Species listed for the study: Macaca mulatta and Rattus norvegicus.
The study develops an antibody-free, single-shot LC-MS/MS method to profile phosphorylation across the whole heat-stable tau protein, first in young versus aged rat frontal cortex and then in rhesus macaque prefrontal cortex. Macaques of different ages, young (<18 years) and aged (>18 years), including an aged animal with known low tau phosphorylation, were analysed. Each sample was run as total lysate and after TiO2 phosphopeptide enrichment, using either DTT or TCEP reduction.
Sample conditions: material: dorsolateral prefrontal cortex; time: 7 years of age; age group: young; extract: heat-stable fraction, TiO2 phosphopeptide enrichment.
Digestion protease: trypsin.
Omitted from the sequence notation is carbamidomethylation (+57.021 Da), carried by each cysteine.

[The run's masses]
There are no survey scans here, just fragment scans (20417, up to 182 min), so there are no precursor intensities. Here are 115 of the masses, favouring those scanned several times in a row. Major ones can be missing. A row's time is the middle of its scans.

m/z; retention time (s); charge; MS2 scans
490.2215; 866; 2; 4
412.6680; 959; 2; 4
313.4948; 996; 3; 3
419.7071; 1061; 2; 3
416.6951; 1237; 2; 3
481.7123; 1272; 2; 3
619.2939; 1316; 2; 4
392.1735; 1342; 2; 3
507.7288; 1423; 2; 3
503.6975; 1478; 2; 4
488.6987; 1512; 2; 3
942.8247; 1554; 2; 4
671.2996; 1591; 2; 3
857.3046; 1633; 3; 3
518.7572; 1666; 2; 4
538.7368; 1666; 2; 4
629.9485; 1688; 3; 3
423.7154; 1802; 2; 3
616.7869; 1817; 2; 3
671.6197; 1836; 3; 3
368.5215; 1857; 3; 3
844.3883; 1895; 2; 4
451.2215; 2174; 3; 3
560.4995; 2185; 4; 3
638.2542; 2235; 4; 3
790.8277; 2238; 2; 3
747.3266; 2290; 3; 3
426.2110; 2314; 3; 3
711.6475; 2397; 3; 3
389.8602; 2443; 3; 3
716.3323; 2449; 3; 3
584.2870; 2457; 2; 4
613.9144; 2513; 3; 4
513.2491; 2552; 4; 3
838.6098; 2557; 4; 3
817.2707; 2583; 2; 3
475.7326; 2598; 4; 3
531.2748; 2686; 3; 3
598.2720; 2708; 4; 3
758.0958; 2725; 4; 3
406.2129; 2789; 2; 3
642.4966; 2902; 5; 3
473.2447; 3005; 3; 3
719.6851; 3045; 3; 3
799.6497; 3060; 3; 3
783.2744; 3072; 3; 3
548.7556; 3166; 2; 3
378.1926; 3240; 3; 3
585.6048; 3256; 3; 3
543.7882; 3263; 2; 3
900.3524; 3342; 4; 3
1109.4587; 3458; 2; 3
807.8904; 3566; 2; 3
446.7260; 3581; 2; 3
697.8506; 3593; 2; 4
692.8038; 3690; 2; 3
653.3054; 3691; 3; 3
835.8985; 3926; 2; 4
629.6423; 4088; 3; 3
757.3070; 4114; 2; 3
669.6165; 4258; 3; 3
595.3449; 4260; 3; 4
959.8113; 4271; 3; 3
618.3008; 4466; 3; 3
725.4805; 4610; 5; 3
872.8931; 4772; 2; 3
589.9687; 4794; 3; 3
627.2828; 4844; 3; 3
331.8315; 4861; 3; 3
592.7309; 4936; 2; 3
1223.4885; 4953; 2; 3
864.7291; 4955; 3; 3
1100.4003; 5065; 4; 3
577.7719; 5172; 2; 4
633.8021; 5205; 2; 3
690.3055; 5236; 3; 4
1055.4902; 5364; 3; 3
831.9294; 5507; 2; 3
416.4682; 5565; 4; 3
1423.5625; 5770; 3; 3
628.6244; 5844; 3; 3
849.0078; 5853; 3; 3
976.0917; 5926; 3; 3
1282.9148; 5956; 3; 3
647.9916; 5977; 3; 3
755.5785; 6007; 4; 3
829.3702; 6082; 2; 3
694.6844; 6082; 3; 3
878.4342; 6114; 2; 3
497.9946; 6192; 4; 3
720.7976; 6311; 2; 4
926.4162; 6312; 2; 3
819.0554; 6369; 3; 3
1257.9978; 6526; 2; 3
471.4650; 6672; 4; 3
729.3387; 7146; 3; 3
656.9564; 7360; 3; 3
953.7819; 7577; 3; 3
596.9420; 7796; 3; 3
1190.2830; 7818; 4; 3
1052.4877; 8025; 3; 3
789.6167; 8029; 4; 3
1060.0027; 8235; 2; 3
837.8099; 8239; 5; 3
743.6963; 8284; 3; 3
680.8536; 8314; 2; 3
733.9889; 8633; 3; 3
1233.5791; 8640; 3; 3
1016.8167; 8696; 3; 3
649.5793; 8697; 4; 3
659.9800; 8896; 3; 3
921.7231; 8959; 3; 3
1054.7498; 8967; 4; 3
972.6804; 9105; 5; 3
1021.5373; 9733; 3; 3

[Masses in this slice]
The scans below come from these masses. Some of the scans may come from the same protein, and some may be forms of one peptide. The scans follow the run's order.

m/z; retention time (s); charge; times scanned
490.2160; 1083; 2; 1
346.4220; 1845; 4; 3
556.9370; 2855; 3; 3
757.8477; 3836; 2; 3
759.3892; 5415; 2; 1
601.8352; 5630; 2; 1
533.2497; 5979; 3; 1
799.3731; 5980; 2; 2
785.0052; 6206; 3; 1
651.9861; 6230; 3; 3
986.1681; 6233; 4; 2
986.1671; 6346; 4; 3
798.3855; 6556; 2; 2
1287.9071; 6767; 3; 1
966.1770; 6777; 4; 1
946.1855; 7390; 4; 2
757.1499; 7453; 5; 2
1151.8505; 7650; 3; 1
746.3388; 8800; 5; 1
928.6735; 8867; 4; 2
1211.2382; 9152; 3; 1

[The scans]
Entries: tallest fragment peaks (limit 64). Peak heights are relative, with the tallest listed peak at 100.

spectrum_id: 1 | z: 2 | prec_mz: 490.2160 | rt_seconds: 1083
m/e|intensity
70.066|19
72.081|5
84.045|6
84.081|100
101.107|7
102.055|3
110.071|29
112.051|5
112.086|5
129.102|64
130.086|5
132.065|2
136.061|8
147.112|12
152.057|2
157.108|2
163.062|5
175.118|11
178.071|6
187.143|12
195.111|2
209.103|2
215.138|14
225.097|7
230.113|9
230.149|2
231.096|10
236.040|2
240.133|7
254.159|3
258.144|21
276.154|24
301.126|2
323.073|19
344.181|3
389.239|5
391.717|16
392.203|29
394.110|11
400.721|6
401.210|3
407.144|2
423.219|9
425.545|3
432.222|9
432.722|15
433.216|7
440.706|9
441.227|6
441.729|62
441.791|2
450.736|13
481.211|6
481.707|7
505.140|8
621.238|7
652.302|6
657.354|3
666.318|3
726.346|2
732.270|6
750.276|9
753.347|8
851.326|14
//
Proposed sequence: KTEVQAHS(ph) - 99%
From: Microtubule-associated protein (EGK_04746, G7N8T0)
Peak identities: imm V = 72.081, imm E-H2O = 84.045, imm K-NH3 = 84.081, a1 = 101.107, imm E = 102.055, imm H = 110.071, y2-H3PO4 = 225.097, b2 = 230.149, y2 = 323.073, y3 = 394.110, precursor-H3PO4++ = 441.227, precursor-H2O++ = 481.211, y4-NH3 = 505.140, y5 = 621.238, y6-H3PO4 = 652.302, b6 = 657.354, y6-H2O = 732.270, y6 = 750.276, y7-H3PO4 = 753.347, y7 = 851.326

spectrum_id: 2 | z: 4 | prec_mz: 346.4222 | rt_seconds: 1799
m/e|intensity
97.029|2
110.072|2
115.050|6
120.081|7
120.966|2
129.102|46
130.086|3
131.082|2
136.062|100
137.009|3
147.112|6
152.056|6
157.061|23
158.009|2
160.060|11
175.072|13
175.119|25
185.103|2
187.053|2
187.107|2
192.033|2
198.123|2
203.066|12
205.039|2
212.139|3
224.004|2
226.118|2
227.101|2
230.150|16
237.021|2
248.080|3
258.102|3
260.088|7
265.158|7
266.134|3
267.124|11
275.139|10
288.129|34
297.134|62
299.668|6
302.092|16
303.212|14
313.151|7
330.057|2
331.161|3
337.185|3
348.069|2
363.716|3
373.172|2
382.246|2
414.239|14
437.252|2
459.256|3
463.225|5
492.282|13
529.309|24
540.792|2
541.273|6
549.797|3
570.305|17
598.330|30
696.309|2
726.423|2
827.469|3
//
Proposed sequence: VSDGVTKS(ph)PEKR - 99%
From: Microtubule-associated protein (EGK_04746, G7N8T0)
Peak identities: y1 = 175.119, b2 = 187.107, int SDG = 260.088, y4++ = 265.158, y5-H3PO4++ = 299.668, y2 = 303.212, y6-H3PO4++ = 363.716, int DGVT = 373.172, y3-H2O = 414.239, y7++ = 463.225, y9-H3PO4++ = 492.282, y4 = 529.309, y9++ = 541.273, y10-H3PO4++ = 549.797, y5-H3PO4 = 598.330, y5 = 696.309, y6-H3PO4 = 726.423, y7-H3PO4 = 827.469

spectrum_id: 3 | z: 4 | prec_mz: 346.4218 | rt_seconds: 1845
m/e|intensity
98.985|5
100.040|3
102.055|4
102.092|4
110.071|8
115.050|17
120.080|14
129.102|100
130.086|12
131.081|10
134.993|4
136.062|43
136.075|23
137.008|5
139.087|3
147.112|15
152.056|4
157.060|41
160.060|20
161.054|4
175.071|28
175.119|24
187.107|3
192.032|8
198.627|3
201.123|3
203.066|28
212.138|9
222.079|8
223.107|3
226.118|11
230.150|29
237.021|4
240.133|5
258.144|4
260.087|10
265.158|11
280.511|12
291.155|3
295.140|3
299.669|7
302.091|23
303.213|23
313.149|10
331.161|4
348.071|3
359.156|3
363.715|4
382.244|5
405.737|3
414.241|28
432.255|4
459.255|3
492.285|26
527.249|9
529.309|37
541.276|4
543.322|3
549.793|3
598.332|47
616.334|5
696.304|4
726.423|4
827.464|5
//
The same precursor as scan 2. The peaks in common include scan 2's b2, y1, y2, y4, y4++, y5 and y9++.
Proposed sequence: VSDGVTKS(ph)PEKR - 99%
From: Microtubule-associated protein (EGK_04746, G7N8T0)
Peak identities: imm E = 102.055, y1 = 175.119, b2 = 187.107, int GVT-H2O = 240.133, int GVT = 258.144, int SDG = 260.087, y4++ = 265.158, y5-H3PO4++ = 299.669, y2 = 303.213, a4 = 331.161, b4 = 359.156, y6-H3PO4++ = 363.715, y3-H2O = 414.241, y3 = 432.255, y9-H3PO4++ = 492.285, y4 = 529.309, y9++ = 541.276, y10-H3PO4++ = 549.793, y5-H3PO4 = 598.332, y5 = 696.304, y6-H3PO4 = 726.423, y7-H3PO4 = 827.464

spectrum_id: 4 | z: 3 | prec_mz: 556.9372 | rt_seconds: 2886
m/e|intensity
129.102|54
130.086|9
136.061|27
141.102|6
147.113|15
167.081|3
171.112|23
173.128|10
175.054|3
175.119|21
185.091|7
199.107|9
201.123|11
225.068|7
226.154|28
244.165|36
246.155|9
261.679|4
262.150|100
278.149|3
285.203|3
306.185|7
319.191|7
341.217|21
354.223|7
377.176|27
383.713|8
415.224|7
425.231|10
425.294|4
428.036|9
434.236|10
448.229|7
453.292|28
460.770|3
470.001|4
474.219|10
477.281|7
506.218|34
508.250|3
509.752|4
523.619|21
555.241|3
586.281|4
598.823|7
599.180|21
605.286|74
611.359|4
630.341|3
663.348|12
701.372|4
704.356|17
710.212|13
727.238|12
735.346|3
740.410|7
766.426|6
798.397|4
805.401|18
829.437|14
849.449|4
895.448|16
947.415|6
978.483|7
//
Proposed sequence: RKS(ph)VPSETVVEDSR - 90% / RKSVPS(ph)ETVVEDSR - 10%
These differ only in where the modification sits.
From: Microtubule-associated protein (EGK_04746, G7N8T0)
Peak identities (first sequence): int PS-H2O = 167.081, int TV-CO = 173.128, y1 = 175.119, int PS = 185.091, int TV = 201.123, y2 = 262.150, b2 = 285.203, b6-H3PO4++ = 319.191, b3-H3PO4 = 354.223, y3 = 377.176, b7-H3PO4++ = 383.713, b8-H3PO4++ = 434.236, b4-H3PO4 = 453.292, b8-H2O++ = 474.219, y4 = 506.218, y5 = 605.286, y6 = 704.356, b6 = 735.346, b7-H3PO4 = 766.426, y7 = 805.401

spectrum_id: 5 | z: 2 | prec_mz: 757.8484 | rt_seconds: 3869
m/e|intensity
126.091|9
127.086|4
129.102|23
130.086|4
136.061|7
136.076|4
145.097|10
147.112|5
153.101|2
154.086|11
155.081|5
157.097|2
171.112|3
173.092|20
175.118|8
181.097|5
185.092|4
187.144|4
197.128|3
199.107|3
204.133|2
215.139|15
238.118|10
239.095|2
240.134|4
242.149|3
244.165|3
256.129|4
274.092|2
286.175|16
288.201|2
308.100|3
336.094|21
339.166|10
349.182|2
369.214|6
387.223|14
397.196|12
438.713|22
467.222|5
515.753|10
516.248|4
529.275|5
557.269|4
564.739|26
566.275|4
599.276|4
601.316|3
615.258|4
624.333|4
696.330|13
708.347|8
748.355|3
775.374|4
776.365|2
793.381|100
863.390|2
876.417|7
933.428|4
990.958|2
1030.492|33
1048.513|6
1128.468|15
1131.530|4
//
Proposed sequence: TAITPGT(ph)PPSYSSR - 99%
From: Microtubule-associated protein (EGK_04746, G7N8T0)
Peak identities: imm Y = 136.076, a2 = 145.097, b2-H2O = 155.081, int PS-CO = 157.097, int TP-CO = 171.112, b2 = 173.092, y1 = 175.118, int TP-H2O = 181.097, int PS = 185.092, int IT-CO = 187.144, int IT-H2O = 197.128, int TP = 199.107, int IT = 215.139, int TPG-H2O = 238.118, int TPG = 256.129, b3 = 286.175, int PGT(ph) = 336.094, y3 = 349.182, b4-H2O = 369.214, b4 = 387.223, y7++ = 397.196, y8-H3PO4++ = 438.713, y9-H3PO4++ = 467.222, y10-H3PO4++ = 515.753, y10++ = 564.739, y11-H3PO4++ = 566.275, y5 = 599.276, y11++ = 615.258, b7-H3PO4 = 624.333, y6 = 696.330, y7-H2O = 775.374, y7 = 793.381, y8-H3PO4 = 876.417, y10-H3PO4 = 1030.492, y10 = 1128.468, y11-H3PO4 = 1131.530

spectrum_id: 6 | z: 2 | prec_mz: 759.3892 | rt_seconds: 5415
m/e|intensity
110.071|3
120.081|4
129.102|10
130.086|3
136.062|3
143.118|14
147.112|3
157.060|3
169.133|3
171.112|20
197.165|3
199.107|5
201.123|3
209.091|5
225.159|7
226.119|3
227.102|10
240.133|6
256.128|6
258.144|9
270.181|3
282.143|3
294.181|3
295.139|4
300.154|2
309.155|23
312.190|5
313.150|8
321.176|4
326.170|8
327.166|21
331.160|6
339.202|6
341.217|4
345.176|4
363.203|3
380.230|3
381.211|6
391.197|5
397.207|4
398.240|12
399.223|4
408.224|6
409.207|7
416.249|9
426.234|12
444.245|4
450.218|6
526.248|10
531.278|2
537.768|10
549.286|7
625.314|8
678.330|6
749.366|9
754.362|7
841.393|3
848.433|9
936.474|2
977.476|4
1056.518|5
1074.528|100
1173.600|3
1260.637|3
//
Proposed sequence: GLSSVPEVAEVESSK - 99%
From: Microtubule-associated protein (EGK_04746, G7N8T0)
Peak identities: y1-H2O = 129.102, y1-NH3 = 130.086, a2 = 143.118, y1 = 147.112, b2 = 171.112, int PE-CO = 199.107, int LS = 201.123, int PE-H2O = 209.091, int PE = 227.102, b3-H2O = 240.133, b3 = 258.144, int EVA-H2O = 282.143, int EVA = 300.154, y3 = 321.176, int VPE = 326.170, b4-H2O = 327.166, b4 = 345.176, int PEVA = 397.207, int VAEV = 399.223, a5 = 416.249, b5-H2O = 426.234, b5 = 444.245, y4 = 450.218, int PEVAE = 526.248, y5-H2O = 531.278, y10++ = 537.768, y5 = 549.286, int PEVAEV = 625.314, y6 = 678.330, y7 = 749.366, y8 = 848.433, y9 = 977.476, y10-H2O = 1056.518, y10 = 1074.528, y11 = 1173.600, y12 = 1260.637

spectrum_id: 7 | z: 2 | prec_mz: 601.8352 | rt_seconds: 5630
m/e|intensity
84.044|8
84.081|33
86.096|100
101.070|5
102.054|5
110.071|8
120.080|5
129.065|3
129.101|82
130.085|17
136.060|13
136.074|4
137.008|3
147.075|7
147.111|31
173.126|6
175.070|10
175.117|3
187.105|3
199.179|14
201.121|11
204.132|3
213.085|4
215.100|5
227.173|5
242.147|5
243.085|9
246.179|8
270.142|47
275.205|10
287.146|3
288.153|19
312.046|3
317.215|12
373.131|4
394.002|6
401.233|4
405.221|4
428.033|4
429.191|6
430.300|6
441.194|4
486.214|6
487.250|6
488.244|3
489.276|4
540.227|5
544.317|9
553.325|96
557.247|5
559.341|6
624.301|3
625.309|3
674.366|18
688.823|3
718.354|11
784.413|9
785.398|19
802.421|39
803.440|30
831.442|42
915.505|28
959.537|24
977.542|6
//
Proposed sequence: SSLIQDEIAVK - 99%
From: Microtubule-associated protein (EGK_04746, G7N8T0)
Peak identities: imm E-H2O = 84.044, imm K-NH3 = 84.081, imm L/I = 86.096, imm Q = 101.070, imm E = 102.054, y1-H2O = 129.101, y1-NH3 = 130.085, a2 = 147.075, y1 = 147.111, int SL-CO = 173.126, b2 = 175.070, int LI-CO = 199.179, int SL = 201.121, int LI = 227.173, int IQ = 242.147, y2 = 246.179, b3-H2O = 270.142, b3 = 288.153, y3 = 317.215, int QDE = 373.131, b4 = 401.233, int DEIA = 429.191, y4 = 430.300, int IQDE = 486.214, y5 = 559.341, y6 = 674.366, y7-H2O = 784.413, y7-NH3 = 785.398, y7 = 802.421, y8 = 915.505

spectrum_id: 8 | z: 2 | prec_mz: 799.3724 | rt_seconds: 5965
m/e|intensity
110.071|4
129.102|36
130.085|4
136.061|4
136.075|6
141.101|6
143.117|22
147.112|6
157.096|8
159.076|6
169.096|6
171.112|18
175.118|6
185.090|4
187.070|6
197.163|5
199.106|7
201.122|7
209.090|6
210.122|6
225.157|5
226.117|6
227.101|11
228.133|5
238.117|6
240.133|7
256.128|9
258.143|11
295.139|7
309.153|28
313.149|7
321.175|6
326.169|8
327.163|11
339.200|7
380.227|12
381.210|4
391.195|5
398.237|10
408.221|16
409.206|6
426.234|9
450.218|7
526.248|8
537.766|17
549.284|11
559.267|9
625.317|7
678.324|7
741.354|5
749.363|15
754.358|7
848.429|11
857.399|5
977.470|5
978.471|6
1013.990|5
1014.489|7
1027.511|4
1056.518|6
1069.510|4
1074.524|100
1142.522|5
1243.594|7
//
Against scan 6, this peptide measures about 79.97 Da heavier. Recurring here: that scan's y4, y5, y6, y7, y8, y9, y10 and y10++.
Proposed sequence: GLSS(ph)VPEVAEVESSK - 85% / GLS(ph)SVPEVAEVESSK - 15%
These differ only in where the modification sits.
From: Microtubule-associated protein (EGK_04746, G7N8T0)
Peak identities (first sequence): y1-H2O = 129.102, y1-NH3 = 130.085, a2 = 143.117, y1 = 147.112, b2 = 171.112, int PE-CO = 199.106, int LS = 201.122, int PE-H2O = 209.090, int PE = 227.101, b3-H2O = 240.133, b3 = 258.143, y3 = 321.175, int VPE = 326.169, b4-H3PO4 = 327.163, b5-H3PO4 = 426.234, y4 = 450.218, int PEVAE = 526.248, y10++ = 537.766, y5 = 549.284, int PEVAEV = 625.317, y6 = 678.324, y7 = 749.363, y8 = 848.429, y9 = 977.470, y10-H2O = 1056.518, y10 = 1074.524

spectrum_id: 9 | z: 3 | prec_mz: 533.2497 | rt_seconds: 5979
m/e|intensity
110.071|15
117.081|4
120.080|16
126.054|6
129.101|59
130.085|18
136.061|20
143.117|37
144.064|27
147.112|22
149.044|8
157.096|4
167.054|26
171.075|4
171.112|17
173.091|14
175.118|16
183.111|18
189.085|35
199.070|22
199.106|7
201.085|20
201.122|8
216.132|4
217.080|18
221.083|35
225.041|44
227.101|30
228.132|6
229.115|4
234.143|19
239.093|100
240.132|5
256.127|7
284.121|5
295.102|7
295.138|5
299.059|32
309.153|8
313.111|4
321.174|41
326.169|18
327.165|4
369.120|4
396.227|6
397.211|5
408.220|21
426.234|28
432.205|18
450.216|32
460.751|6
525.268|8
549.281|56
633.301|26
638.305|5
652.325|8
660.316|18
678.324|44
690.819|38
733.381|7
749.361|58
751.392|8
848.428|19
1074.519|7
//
The same neutral mass as scan 8, in a different charge state and at about the same time. Shared peaks include that scan's y1, y3, y4, y5, y6, y7, y8 and y10.
Proposed sequence: GLSS(ph)VPEVAEVESSK - 55% / GLS(ph)SVPEVAEVESSK - 45%
These differ only in where the modification sits.
From: Microtubule-associated protein (EGK_04746, G7N8T0)
Peak identities (first sequence): y1-H2O = 129.101, y1-NH3 = 130.085, a2 = 143.117, y1 = 147.112, b2 = 171.112, y2-H2O = 216.132, y2 = 234.143, b3-H2O = 240.132, y3 = 321.174, int VPE = 326.169, b4-H3PO4 = 327.165, b5-H3PO4 = 426.234, y4-H2O = 432.205, y4 = 450.216, y5 = 549.281, b7-H3PO4 = 652.325, y6-H2O = 660.316, y6 = 678.324, y7 = 749.361, b8-H3PO4 = 751.392, y8 = 848.428, y10 = 1074.519

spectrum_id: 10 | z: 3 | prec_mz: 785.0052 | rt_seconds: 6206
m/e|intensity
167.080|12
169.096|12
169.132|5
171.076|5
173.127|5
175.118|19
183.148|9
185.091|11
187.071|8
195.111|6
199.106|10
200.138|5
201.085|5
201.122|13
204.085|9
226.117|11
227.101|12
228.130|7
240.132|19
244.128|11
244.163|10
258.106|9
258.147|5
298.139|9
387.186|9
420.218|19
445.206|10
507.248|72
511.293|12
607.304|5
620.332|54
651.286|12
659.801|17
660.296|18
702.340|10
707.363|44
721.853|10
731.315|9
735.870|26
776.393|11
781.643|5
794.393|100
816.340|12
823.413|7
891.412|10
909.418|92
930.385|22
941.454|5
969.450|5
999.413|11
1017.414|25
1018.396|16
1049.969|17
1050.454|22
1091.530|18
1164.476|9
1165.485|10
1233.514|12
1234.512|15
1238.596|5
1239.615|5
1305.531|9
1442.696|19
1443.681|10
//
Proposed sequence: GVSGDRDENSFS(ph)LN(deam)SSLSSSAR - 90%
From: Microtubule-associated protein (EGK_04746, G7N8T0)
Peak identities: int SL-CO = 173.127, y1 = 175.118, int SL = 201.122, b3-H2O = 226.117, b3 = 244.128, y4 = 420.218, y5 = 507.248, y6 = 620.332, y7 = 707.363, b14-H3PO4++ = 731.315, y8 = 794.393, b8 = 816.340, y9-H2O = 891.412, y9 = 909.418, b9 = 930.385, b10-H2O = 999.413, b10 = 1017.414, y20-H3PO4++ = 1049.969, y11-H3PO4 = 1091.530, b11 = 1164.476, b11 iso1 = 1165.485, b12-H3PO4 = 1233.514, b12-H3PO4 iso1 = 1234.512, y12-H3PO4 = 1238.596

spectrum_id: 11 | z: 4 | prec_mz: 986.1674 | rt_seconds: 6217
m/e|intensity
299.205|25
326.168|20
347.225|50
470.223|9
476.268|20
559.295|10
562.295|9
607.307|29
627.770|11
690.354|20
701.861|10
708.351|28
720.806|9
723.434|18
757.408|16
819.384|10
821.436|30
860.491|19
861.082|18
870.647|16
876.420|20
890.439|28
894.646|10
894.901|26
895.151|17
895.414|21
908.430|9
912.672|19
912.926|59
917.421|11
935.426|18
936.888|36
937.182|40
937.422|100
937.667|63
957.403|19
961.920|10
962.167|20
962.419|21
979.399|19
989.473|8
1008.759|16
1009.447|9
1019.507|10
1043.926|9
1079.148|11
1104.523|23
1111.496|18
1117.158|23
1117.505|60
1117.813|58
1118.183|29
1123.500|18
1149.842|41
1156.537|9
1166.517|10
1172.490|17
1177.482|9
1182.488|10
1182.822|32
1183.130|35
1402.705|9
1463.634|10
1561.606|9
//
Proposed sequence: VAKPDLVHQEAVDKEES(ph)YES(ph)SGEHES(ph)LTMESLK - 25% / VAKPDLVHQEAVDKEES(ph)YESS(ph)GEHES(ph)LTMESLK - 20% / VAKPDLVHQEAVDKEESYES(ph)S(ph)GEHES(ph)LTMESLK - 15% / VAKPDLVHQEAVDKEES(ph)Y(ph)ESSGEHES(ph)LTMESLK - 10%
These differ only in where the modification sits.
From: Microtubule-associated protein (EGK_04746, G7N8T0), if the peptide is right
Peak identities (first sequence): b3 = 299.205, int PDL = 326.168, y3 = 347.225, y4 = 476.268, b10++ = 559.295, int PDLVH = 562.295, y5 = 607.307, y10++ = 627.770, int PDLVHQ = 690.354, b13++ = 701.861, y6 = 708.351, y12++ = 720.806, b7 = 723.434, y7 = 821.436, b8 = 860.491, y9-H3PO4 = 1019.507

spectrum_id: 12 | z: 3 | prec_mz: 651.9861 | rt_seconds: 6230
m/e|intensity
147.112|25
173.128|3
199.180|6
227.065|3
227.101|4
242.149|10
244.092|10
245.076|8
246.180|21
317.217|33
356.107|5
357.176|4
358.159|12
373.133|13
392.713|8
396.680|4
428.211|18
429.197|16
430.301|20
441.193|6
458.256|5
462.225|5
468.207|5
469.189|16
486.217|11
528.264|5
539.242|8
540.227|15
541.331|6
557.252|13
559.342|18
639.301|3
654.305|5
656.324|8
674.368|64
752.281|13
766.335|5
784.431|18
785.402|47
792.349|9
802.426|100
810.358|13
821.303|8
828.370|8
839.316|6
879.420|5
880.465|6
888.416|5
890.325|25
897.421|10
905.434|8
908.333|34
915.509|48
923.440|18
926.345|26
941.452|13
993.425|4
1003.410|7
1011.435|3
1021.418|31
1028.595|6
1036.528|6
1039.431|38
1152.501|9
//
Relative to scan 7, this peptide measures about 751.28 Da heavier. Recurring here: scan 7's y1, y2, y3, y4, y5, y6, y7 and y8. Shifted by that mass: scan 7's b2 to 926.345 (b8 here), b3 to 1039.431 (b9 here).
Proposed sequence: KETS(ph)PESSLIQDEIAVK - 90% / KET(ph)SPESSLIQDEIAVK - 10%
These differ only in where the modification sits.
From: Microtubule-associated protein (EGK_04746, G7N8T0)
Peak identities (first sequence): y1 = 147.112, int DE-H2O = 227.065, int PE = 227.101, int IQ = 242.149, int QD = 244.092, int DE = 245.076, y2 = 246.180, y3 = 317.217, int IQD = 357.176, int DEI = 358.159, int QDE = 373.133, y7-H2O++ = 392.713, b4-H3PO4 = 428.211, int DEIA = 429.197, y4 = 430.301, y8++ = 458.256, int IQDE = 486.217, y5-H2O = 541.331, y5 = 559.342, b6-H3PO4 = 654.305, y6 = 674.368, b6 = 752.281, y7-NH3 = 785.402, y7 = 802.426, b14-H2O++ = 810.358, b7-H2O = 821.303, b8-H3PO4 = 828.370, b7 = 839.316, b8-H2O = 908.333, y8 = 915.509, b8 = 926.345, b9-H3PO4 = 941.452, a9 = 1011.435, b9-H2O = 1021.418, y9 = 1028.595, b9 = 1039.431

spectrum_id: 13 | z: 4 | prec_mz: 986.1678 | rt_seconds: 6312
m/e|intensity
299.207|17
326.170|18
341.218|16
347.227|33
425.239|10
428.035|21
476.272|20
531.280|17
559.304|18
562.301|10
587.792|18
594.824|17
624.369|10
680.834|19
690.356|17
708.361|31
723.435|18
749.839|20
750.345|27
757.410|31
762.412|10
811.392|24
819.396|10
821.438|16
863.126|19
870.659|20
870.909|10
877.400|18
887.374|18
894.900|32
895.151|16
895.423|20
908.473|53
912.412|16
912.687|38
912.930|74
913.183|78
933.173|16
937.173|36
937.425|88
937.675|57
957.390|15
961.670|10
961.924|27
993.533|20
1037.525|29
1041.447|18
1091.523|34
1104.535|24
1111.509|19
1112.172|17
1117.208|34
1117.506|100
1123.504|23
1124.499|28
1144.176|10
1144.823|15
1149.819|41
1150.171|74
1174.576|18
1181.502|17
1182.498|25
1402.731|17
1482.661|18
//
Proposed sequence: VAKPDLVHQEAVDKEES(ph)YES(ph)S(ph)GEHESLTMESLK - 40% / VAKPDLVHQEAVDKEES(ph)Y(ph)ESS(ph)GEHESLTMESLK - 15% / VAKPDLVHQEAVDKEES(ph)Y(ph)ES(ph)SGEHESLTMESLK - 15% / VAKPDLVHQEAVDKEESY(ph)ES(ph)S(ph)GEHESLTMESLK - 15%
These differ only in where the modification sits.
From: Microtubule-associated protein (EGK_04746, G7N8T0)
Peak identities (first sequence): b3 = 299.207, int PDL = 326.170, y3 = 347.227, int PDLV = 425.239, y4 = 476.272, b10++ = 559.304, int PDLVH = 562.301, y10++ = 587.792, b11++ = 594.824, b6 = 624.369, y12++ = 680.834, y6-H2O = 690.356, y6 = 708.361, b7 = 723.435, b14-NH3++ = 757.410, y7 = 821.438, y8 = 908.473, precursor-H3PO4++++ = 961.670, precursor-H3PO4++++ iso1 = 961.924, y9 = 1037.525, b19++ = 1124.499, y10 = 1174.576, b13 = 1402.731

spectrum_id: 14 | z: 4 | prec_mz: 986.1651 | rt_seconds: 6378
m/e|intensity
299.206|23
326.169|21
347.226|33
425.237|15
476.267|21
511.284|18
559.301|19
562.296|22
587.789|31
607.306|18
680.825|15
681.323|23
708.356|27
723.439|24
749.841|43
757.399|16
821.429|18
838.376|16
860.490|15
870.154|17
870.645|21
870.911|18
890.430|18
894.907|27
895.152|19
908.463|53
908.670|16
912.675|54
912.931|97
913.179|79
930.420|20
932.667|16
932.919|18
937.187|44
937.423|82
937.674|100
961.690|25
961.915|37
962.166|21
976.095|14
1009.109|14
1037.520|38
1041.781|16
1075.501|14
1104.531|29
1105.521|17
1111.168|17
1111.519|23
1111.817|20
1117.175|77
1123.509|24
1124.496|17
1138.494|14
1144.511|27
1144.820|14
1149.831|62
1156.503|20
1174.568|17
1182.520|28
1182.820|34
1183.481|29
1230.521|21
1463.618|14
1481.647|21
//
Proposed sequence: VAKPDLVHQEAVDKEES(ph)YES(ph)S(ph)GEHESLTMESLK - 40% / VAKPDLVHQEAVDKEES(ph)Y(ph)ES(ph)SGEHESLTMESLK - 15% / VAKPDLVHQEAVDKEES(ph)Y(ph)ESS(ph)GEHESLTMESLK - 15% / VAKPDLVHQEAVDKEESY(ph)ES(ph)S(ph)GEHESLTMESLK - 15%
These differ only in where the modification sits.
From: Microtubule-associated protein (EGK_04746, G7N8T0)
Peak identities (first sequence): b3 = 299.206, int PDL = 326.169, y3 = 347.226, int PDLV = 425.237, y4 = 476.267, b5 = 511.284, b10++ = 559.301, int PDLVH = 562.296, y10++ = 587.789, y5 = 607.306, y12++ = 680.825, y12++ iso1 = 681.323, y6 = 708.356, b7 = 723.439, b14-NH3++ = 757.399, y7 = 821.429, b8 = 860.490, y8 = 908.463, y9 = 1037.520, b19-H3PO4++ = 1075.501, b19++ = 1124.496, y10 = 1174.568, y29+++ = 1182.820

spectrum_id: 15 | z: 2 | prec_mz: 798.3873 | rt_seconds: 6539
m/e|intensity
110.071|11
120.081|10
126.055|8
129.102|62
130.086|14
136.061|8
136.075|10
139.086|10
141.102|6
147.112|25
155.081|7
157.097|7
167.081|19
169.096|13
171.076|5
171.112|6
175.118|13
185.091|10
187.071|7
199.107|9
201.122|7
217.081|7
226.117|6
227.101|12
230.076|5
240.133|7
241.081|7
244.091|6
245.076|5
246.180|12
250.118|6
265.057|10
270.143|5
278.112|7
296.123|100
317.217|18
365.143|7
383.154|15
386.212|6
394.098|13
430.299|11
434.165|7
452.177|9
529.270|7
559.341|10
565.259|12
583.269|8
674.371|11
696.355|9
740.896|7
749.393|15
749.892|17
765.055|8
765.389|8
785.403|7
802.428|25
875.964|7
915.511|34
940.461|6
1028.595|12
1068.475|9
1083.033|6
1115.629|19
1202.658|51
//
Compared with scan 12, this peptide measures about 358.18 Da lighter. The peaks in common include that scan's y2, y3, y4, y5, y6, y7, y8 and y9. Moved by the same mass: that scan's b6 to 394.098 (b3 here).
Proposed sequence: S(ph)PESSLIQDEIAVK - 99%
From: Microtubule-associated protein (EGK_04746, G7N8T0)
Peak identities: y1-H2O = 129.102, y1-NH3 = 130.086, y1 = 147.112, b2-H3PO4 = 167.081, int AV = 171.112, int PE-CO = 199.107, int SL = 201.122, int ES = 217.081, int PE = 227.101, int QD = 244.091, int DE = 245.076, y2 = 246.180, b2 = 265.057, b3-H3PO4 = 296.123, y3 = 317.217, b4-H3PO4 = 383.154, b3 = 394.098, y4 = 430.299, y5 = 559.341, b6-H3PO4 = 583.269, y6 = 674.371, b7-H3PO4 = 696.355, precursor-H3PO4++ = 749.393, precursor-H3PO4++ iso1 = 749.892, y7-NH3 = 785.403, y7 = 802.428, y8 = 915.511, y9 = 1028.595, b10-H3PO4 = 1068.475, y10 = 1115.629, y11 = 1202.658

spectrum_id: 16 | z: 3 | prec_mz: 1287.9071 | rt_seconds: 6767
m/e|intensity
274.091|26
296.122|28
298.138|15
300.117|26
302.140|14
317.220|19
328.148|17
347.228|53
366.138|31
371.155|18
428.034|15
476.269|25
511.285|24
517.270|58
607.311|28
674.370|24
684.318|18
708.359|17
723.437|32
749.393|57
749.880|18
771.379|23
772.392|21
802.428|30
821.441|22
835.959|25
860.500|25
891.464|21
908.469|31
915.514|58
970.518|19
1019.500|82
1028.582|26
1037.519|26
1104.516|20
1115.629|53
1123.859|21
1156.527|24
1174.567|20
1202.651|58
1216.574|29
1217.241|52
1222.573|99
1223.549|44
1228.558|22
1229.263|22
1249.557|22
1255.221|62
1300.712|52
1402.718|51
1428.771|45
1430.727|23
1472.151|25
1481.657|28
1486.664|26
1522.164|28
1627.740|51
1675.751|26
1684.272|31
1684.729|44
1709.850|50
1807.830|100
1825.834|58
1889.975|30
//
Proposed sequence: VAKPDLVHQEAVDKEESYES(ph)S(ph)GEHESLTMESLK - 25% / VAKPDLVHQEAVDKEES(ph)YES(ph)SGEHESLTMESLK - 20% / VAKPDLVHQEAVDKEES(ph)YESS(ph)GEHESLTMESLK - 15% / VAKPDLVHQEAVDKEES(ph)Y(ph)ESSGEHESLTMESLK - 10%
These differ only in where the modification sits.
From: Microtubule-associated protein (EGK_04746, G7N8T0), if the peptide is right
Peak identities (first sequence): y3 = 347.228, y4 = 476.269, b5 = 511.285, y5 = 607.311, y6 = 708.359, b7 = 723.437, y7 = 821.441, b8 = 860.500, y8 = 908.469, y9-H2O = 1019.500, y9 = 1037.519, y10 = 1174.567, precursor-H3PO4+++ = 1255.221, b13 = 1402.718, b26-H3PO4++ = 1472.151

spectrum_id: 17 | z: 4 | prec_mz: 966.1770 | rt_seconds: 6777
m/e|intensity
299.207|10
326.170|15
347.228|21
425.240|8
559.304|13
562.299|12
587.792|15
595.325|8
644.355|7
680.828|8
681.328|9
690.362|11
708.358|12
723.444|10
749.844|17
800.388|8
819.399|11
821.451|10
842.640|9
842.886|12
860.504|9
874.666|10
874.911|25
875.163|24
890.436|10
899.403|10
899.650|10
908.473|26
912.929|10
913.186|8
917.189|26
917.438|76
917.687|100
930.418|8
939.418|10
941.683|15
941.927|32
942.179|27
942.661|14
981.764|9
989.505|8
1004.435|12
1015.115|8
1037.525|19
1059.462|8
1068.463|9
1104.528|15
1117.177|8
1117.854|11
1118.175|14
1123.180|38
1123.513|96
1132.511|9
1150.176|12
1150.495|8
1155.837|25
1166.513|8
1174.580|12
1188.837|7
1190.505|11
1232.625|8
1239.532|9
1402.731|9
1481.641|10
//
Proposed sequence: VAKPDLVHQEAVDKEESYES(ph)S(ph)GEHESLTMESLK - 20% / VAKPDLVHQEAVDKEES(ph)YESS(ph)GEHESLTMESLK - 20% / VAKPDLVHQEAVDKEES(ph)YES(ph)SGEHESLTMESLK - 20% / VAKPDLVHQEAVDKEES(ph)Y(ph)ESSGEHESLTMESLK - 10%
These differ only in where the modification sits.
From: Microtubule-associated protein (EGK_04746, G7N8T0), if the peptide is right
Peak identities (first sequence): b3 = 299.207, y3 = 347.228, b10++ = 559.304, y10++ = 587.792, b12++ = 644.355, y12++ = 680.828, y12++ iso1 = 681.328, y6 = 708.358, b7 = 723.444, y7 = 821.451, b8 = 860.504, y8 = 908.473, precursor-H3PO4++++ = 941.683, precursor-H3PO4++++ iso1 = 941.927, precursor-H3PO4++++ iso2 = 942.179, y9 = 1037.525, y10 = 1174.580, b13 = 1402.731

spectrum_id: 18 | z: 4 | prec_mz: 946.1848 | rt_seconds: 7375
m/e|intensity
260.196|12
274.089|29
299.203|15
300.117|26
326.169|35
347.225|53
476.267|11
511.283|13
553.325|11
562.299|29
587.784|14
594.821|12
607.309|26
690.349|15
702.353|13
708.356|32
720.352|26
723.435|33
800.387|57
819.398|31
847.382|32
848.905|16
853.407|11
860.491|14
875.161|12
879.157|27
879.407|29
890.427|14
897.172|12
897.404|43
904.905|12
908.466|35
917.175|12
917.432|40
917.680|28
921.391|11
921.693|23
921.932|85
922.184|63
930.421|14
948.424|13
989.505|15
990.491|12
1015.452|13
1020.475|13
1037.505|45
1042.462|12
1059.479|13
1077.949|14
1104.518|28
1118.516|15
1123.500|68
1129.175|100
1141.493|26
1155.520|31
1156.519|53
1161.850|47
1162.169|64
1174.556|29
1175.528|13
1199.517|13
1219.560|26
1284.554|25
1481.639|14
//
Proposed sequence: VAKPDLVHQEAVDKEESYES(ph)SGEHESLTMESLK - 40% / VAKPDLVHQEAVDKEESYESS(ph)GEHESLTMESLK - 35% / VAKPDLVHQEAVDKEES(ph)YESSGEHESLTMESLK - 15%
These differ only in where the modification sits.
From: Microtubule-associated protein (EGK_04746, G7N8T0)
Peak identities (first sequence): y2 = 260.196, b3 = 299.203, int PDL = 326.169, y3 = 347.225, y4 = 476.267, b5 = 511.283, y10++ = 587.784, b11++ = 594.821, y5 = 607.309, y6-H2O = 690.349, y6 = 708.356, b7 = 723.435, b8 = 860.491, y16-H3PO4++ = 904.905, y8 = 908.466, precursor-H3PO4++++ = 921.693, y17-H3PO4++ = 948.424, y9-NH3 = 1020.475, y9 = 1037.505, y20-H3PO4++ = 1141.493, y30+++ = 1161.850, y10 = 1174.556

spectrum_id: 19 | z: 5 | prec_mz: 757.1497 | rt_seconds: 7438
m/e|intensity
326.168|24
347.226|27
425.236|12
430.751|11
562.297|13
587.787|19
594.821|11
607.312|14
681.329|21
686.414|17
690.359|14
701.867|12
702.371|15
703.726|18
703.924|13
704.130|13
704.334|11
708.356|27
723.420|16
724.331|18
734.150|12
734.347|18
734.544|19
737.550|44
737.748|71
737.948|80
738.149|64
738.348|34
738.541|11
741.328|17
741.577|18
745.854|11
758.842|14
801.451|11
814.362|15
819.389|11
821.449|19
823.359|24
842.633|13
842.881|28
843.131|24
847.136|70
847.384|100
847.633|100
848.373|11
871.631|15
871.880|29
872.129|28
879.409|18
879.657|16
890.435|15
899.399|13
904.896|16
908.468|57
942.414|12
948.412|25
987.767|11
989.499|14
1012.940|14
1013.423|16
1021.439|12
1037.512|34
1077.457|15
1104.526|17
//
Proposed sequence: VAKPDLVHQEAVDKEESYES(ph)SGEHESLTMESLK - 70% / VAKPDLVHQEAVDKEESYESS(ph)GEHESLTMESLK - 25%
These differ only in where the modification sits.
From: Microtubule-associated protein (EGK_04746, G7N8T0)
Peak identities (first sequence): int PDL = 326.168, y3 = 347.226, int PDLV = 425.236, b8++ = 430.751, int PDLVH = 562.297, y10++ = 587.787, b11++ = 594.821, y5 = 607.312, y6-H2O = 690.359, b13++ = 701.867, b13++ iso1 = 702.371, y6 = 708.356, y13++ = 724.331, precursor-H3PO4^5 = 737.550, precursor-H3PO4^5 iso1 = 737.748, precursor-H3PO4^5 iso2 = 737.948, precursor-H3PO4^5 iso3 = 738.149, y14-H3PO4++ = 758.842, y7 = 821.449, y15-H3PO4++ = 823.359, y16-H3PO4++ = 904.896, y8 = 908.468, y17-H3PO4++ = 948.412, b26+++ = 987.767, y18-H3PO4++ = 1012.940, y9 = 1037.512, y19-H3PO4++ = 1077.457

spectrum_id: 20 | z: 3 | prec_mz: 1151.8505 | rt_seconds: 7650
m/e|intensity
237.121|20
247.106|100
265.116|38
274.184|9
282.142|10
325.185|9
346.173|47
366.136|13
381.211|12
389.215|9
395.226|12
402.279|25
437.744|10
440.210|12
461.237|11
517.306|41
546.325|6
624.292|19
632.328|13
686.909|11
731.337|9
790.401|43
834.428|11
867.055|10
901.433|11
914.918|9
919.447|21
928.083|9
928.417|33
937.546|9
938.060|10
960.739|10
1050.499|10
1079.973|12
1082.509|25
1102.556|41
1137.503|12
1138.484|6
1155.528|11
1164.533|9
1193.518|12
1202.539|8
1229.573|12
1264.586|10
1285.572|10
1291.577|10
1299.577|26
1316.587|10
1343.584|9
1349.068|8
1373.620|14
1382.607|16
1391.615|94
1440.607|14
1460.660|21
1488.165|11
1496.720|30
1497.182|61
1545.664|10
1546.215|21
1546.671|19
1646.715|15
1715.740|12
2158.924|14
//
Proposed sequence: YTVPLPSPVQDSENLS(ph)GESGSFYEGTDDKVR - 95%
From: Microtubule-associated protein (EGK_04746, G7N8T0)
Peak identities: a2 = 237.121, b2-H2O = 247.106, b2 = 265.116, y2 = 274.184, int PSP = 282.142, int PVQ = 325.185, b3-H2O = 346.173, int PSPV = 381.211, int PLPS = 395.226, y3 = 402.279, int PVQD = 440.210, b4 = 461.237, y4 = 517.306, int PSPVQD = 624.292, y5 = 632.328, y7 = 790.401, y8-H2O = 901.433, y17-H3PO4++ = 914.918, y8 = 919.447, y20-H3PO4++ = 1079.973, y9 = 1082.509, y21-H3PO4++ = 1137.503, y10 = 1229.573, y11-NH3 = 1299.577, y11 = 1316.587, y12 = 1373.620, y26-H3PO4++ = 1391.615, y26++ = 1440.607, y13 = 1460.660, y27-H2O++ = 1488.165, y28++ = 1545.664, y29-H3PO4++ = 1546.215, y15 = 1646.715, y16-H3PO4 = 1715.740, y20-H3PO4 = 2158.924

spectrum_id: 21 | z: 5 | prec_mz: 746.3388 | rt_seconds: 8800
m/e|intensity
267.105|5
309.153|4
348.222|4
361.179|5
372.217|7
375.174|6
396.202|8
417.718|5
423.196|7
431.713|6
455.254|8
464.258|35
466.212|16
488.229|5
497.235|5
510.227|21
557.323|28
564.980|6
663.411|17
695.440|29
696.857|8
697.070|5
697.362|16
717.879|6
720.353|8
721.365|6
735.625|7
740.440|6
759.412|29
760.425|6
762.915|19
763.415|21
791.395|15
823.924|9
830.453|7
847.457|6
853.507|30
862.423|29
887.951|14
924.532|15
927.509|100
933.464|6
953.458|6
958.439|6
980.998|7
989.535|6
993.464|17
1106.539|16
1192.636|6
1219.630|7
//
Proposed sequence: GHDLSPLASDILTNTSGSM(ox)DEGDDY(ph)LPATTPALEK - 25% / GHDLSPLASDILTNTS(ph)GSM(ox)DEGDDYLPATTPALEK - 20% / GHDLSPLASDILTNTSGS(ph)M(ox)DEGDDYLPATTPALEK - 20% / GHDLSPLASDILTNT(ph)SGSM(ox)DEGDDYLPATTPALEK - 10%
These differ only in where the modification sits.
From: Microtubule-associated protein (EGK_04746, G7N8T0), if the peptide is right
Peak identities (first sequence): y3-NH3 = 372.217, b8++ = 396.202, b4 = 423.196, y9-H2O++ = 455.254, y9++ = 464.258, b10-H2O++ = 488.229, b10++ = 497.235, b5 = 510.227, y5 = 557.323, b7 = 720.353, y7 = 759.412, b8 = 791.395, y8 = 830.453, y9 = 927.509, b10 = 993.464, b11 = 1106.539, b12 = 1219.630

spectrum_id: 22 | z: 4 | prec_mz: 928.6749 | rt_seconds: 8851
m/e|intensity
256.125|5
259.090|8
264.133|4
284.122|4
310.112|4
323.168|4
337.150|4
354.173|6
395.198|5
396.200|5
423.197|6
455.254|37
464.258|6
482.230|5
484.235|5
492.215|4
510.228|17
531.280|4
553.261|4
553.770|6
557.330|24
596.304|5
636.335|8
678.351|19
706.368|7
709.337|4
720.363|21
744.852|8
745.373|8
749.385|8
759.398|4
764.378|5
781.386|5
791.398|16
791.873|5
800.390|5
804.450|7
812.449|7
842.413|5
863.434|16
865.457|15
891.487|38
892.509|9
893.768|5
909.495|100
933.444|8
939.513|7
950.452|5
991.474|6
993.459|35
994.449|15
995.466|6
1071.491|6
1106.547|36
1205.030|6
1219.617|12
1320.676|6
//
Proposed sequence: GHDLSPLASDILTNTSGSMDEGDDYLPATT(ph)PALEK - 70% / GHDLSPLASDILTNTSGSMDEGDDYLPAT(ph)TPALEK - 20%
These differ only in where the modification sits.
From: Microtubule-associated protein (EGK_04746, G7N8T0)
Peak identities (first sequence): b3 = 310.112, b8++ = 396.200, b4 = 423.197, y9-H3PO4++ = 455.254, a5 = 482.230, int PLASD = 484.235, b5-H2O = 492.215, b5 = 510.228, b11++ = 553.770, y5 = 557.330, b14-NH3++ = 709.337, b7 = 720.363, b15-H2O++ = 759.398, b8 = 791.398, y8-H3PO4 = 812.449, y9-H3PO4 = 909.495, b10 = 993.459, b21++ = 1071.491, b11 = 1106.547, b12 = 1219.617, b13 = 1320.676

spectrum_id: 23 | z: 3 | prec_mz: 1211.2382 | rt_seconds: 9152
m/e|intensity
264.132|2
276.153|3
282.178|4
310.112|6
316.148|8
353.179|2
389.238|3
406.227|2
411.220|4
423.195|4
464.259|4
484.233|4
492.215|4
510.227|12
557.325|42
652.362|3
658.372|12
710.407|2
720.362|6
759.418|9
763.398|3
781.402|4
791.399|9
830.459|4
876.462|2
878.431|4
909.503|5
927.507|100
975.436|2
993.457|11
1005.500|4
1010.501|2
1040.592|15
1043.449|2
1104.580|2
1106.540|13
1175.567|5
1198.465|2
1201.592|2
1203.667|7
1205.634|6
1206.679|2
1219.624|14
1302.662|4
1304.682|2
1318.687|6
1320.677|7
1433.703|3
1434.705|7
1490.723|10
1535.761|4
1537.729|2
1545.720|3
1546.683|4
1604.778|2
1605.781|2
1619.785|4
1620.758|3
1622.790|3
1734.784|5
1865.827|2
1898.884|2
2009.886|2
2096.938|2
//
Proposed sequence: GHDLSPLASDILTNTSGSMDEGDDYLPATTPALEK - 99%
From: Microtubule-associated protein (EGK_04746, G7N8T0)
Peak identities: y2 = 276.153, int PLA = 282.178, b3 = 310.112, int DLS = 316.148, y3 = 389.238, int PALE = 411.220, b4 = 423.195, y9++ = 464.259, int PLASD = 484.233, b5-H2O = 492.215, b5 = 510.227, y5 = 557.325, y6 = 658.372, b7 = 720.362, y7 = 759.418, b8 = 791.399, y8 = 830.459, b9 = 878.431, y9-H2O = 909.503, y9 = 927.507, b10-H2O = 975.436, b10 = 993.457, y10 = 1040.592, b11 = 1106.540, b12 = 1219.624, b13-H2O = 1302.662, y12 = 1318.687, b13 = 1320.677, y13 = 1433.703, b14 = 1434.705, y14 = 1490.723, b15 = 1535.761, b16-H2O = 1604.778, b16-H2O iso1 = 1605.781, y15 = 1619.785, b16 = 1622.790, y16 = 1734.784, y17 = 1865.827, y19 = 2009.886, y20 = 2096.938

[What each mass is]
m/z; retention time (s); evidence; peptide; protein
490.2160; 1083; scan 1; KTEVQAHS(ph); Microtubule-associated protein (G7N8T0)
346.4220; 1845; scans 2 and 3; VSDGVTKS(ph)PEKR; Microtubule-associated protein (G7N8T0)
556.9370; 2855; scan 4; RKS(ph)VPSETVVEDSR (site uncertain); Microtubule-associated protein (G7N8T0)
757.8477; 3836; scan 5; TAITPGT(ph)PPSYSSR; Microtubule-associated protein (G7N8T0)
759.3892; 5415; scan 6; GLSSVPEVAEVESSK; Microtubule-associated protein (G7N8T0)
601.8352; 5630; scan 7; SSLIQDEIAVK; Microtubule-associated protein (G7N8T0)
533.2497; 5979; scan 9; GLSS(ph)VPEVAEVESSK (site uncertain); Microtubule-associated protein (G7N8T0)
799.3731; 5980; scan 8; GLSS(ph)VPEVAEVESSK (site uncertain); Microtubule-associated protein (G7N8T0)
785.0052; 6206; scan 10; GVSGDRDENSFS(ph)LN(deam)SSLSSSAR; Microtubule-associated protein (G7N8T0)
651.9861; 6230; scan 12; KETS(ph)PESSLIQDEIAVK (site uncertain); Microtubule-associated protein (G7N8T0)
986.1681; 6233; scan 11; VAKPDLVHQEAVDKEES(ph)YES(ph)SGEHES(ph)LTMESLK (only a guess); Microtubule-associated protein (G7N8T0), if the peptide is right
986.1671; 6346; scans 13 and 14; VAKPDLVHQEAVDKEES(ph)YES(ph)S(ph)GEHESLTMESLK (site uncertain); Microtubule-associated protein (G7N8T0)
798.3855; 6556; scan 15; S(ph)PESSLIQDEIAVK; Microtubule-associated protein (G7N8T0)
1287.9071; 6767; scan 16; VAKPDLVHQEAVDKEESYES(ph)S(ph)GEHESLTMESLK (only a guess); Microtubule-associated protein (G7N8T0), if the peptide is right
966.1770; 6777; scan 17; VAKPDLVHQEAVDKEESYES(ph)S(ph)GEHESLTMESLK (only a guess); Microtubule-associated protein (G7N8T0), if the peptide is right
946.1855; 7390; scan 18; VAKPDLVHQEAVDKEESYES(ph)SGEHESLTMESLK (site uncertain); Microtubule-associated protein (G7N8T0)
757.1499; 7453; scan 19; VAKPDLVHQEAVDKEESYES(ph)SGEHESLTMESLK (site uncertain); Microtubule-associated protein (G7N8T0)
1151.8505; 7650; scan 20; YTVPLPSPVQDSENLS(ph)GESGSFYEGTDDKVR; Microtubule-associated protein (G7N8T0)
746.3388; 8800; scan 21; GHDLSPLASDILTNTSGSM(ox)DEGDDY(ph)LPATTPALEK (only a guess); Microtubule-associated protein (G7N8T0), if the peptide is right
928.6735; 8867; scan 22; GHDLSPLASDILTNTSGSMDEGDDYLPATT(ph)PALEK (site uncertain); Microtubule-associated protein (G7N8T0)
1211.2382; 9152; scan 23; GHDLSPLASDILTNTSGSMDEGDDYLPATTPALEK; Microtubule-associated protein (G7N8T0)

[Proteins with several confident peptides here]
- Scans 1, 2, 3, 4, 5, 6, 7, 8, 9, 10, 12, 13, 14, 15, 18, 19, 20, 22 and 23: 12 peptides of Microtubule-associated protein (EGK_04746, G7N8T0). These scans cover residues 721-755, 831-844, 875-905, 1018-1032, 1114-1146, 1152-1168, 1473-1480, 1527-1538, 1553-1574 and 1599-1612 of its 1827 residues. Scans 11, 16, 17 and 21 may belong here too.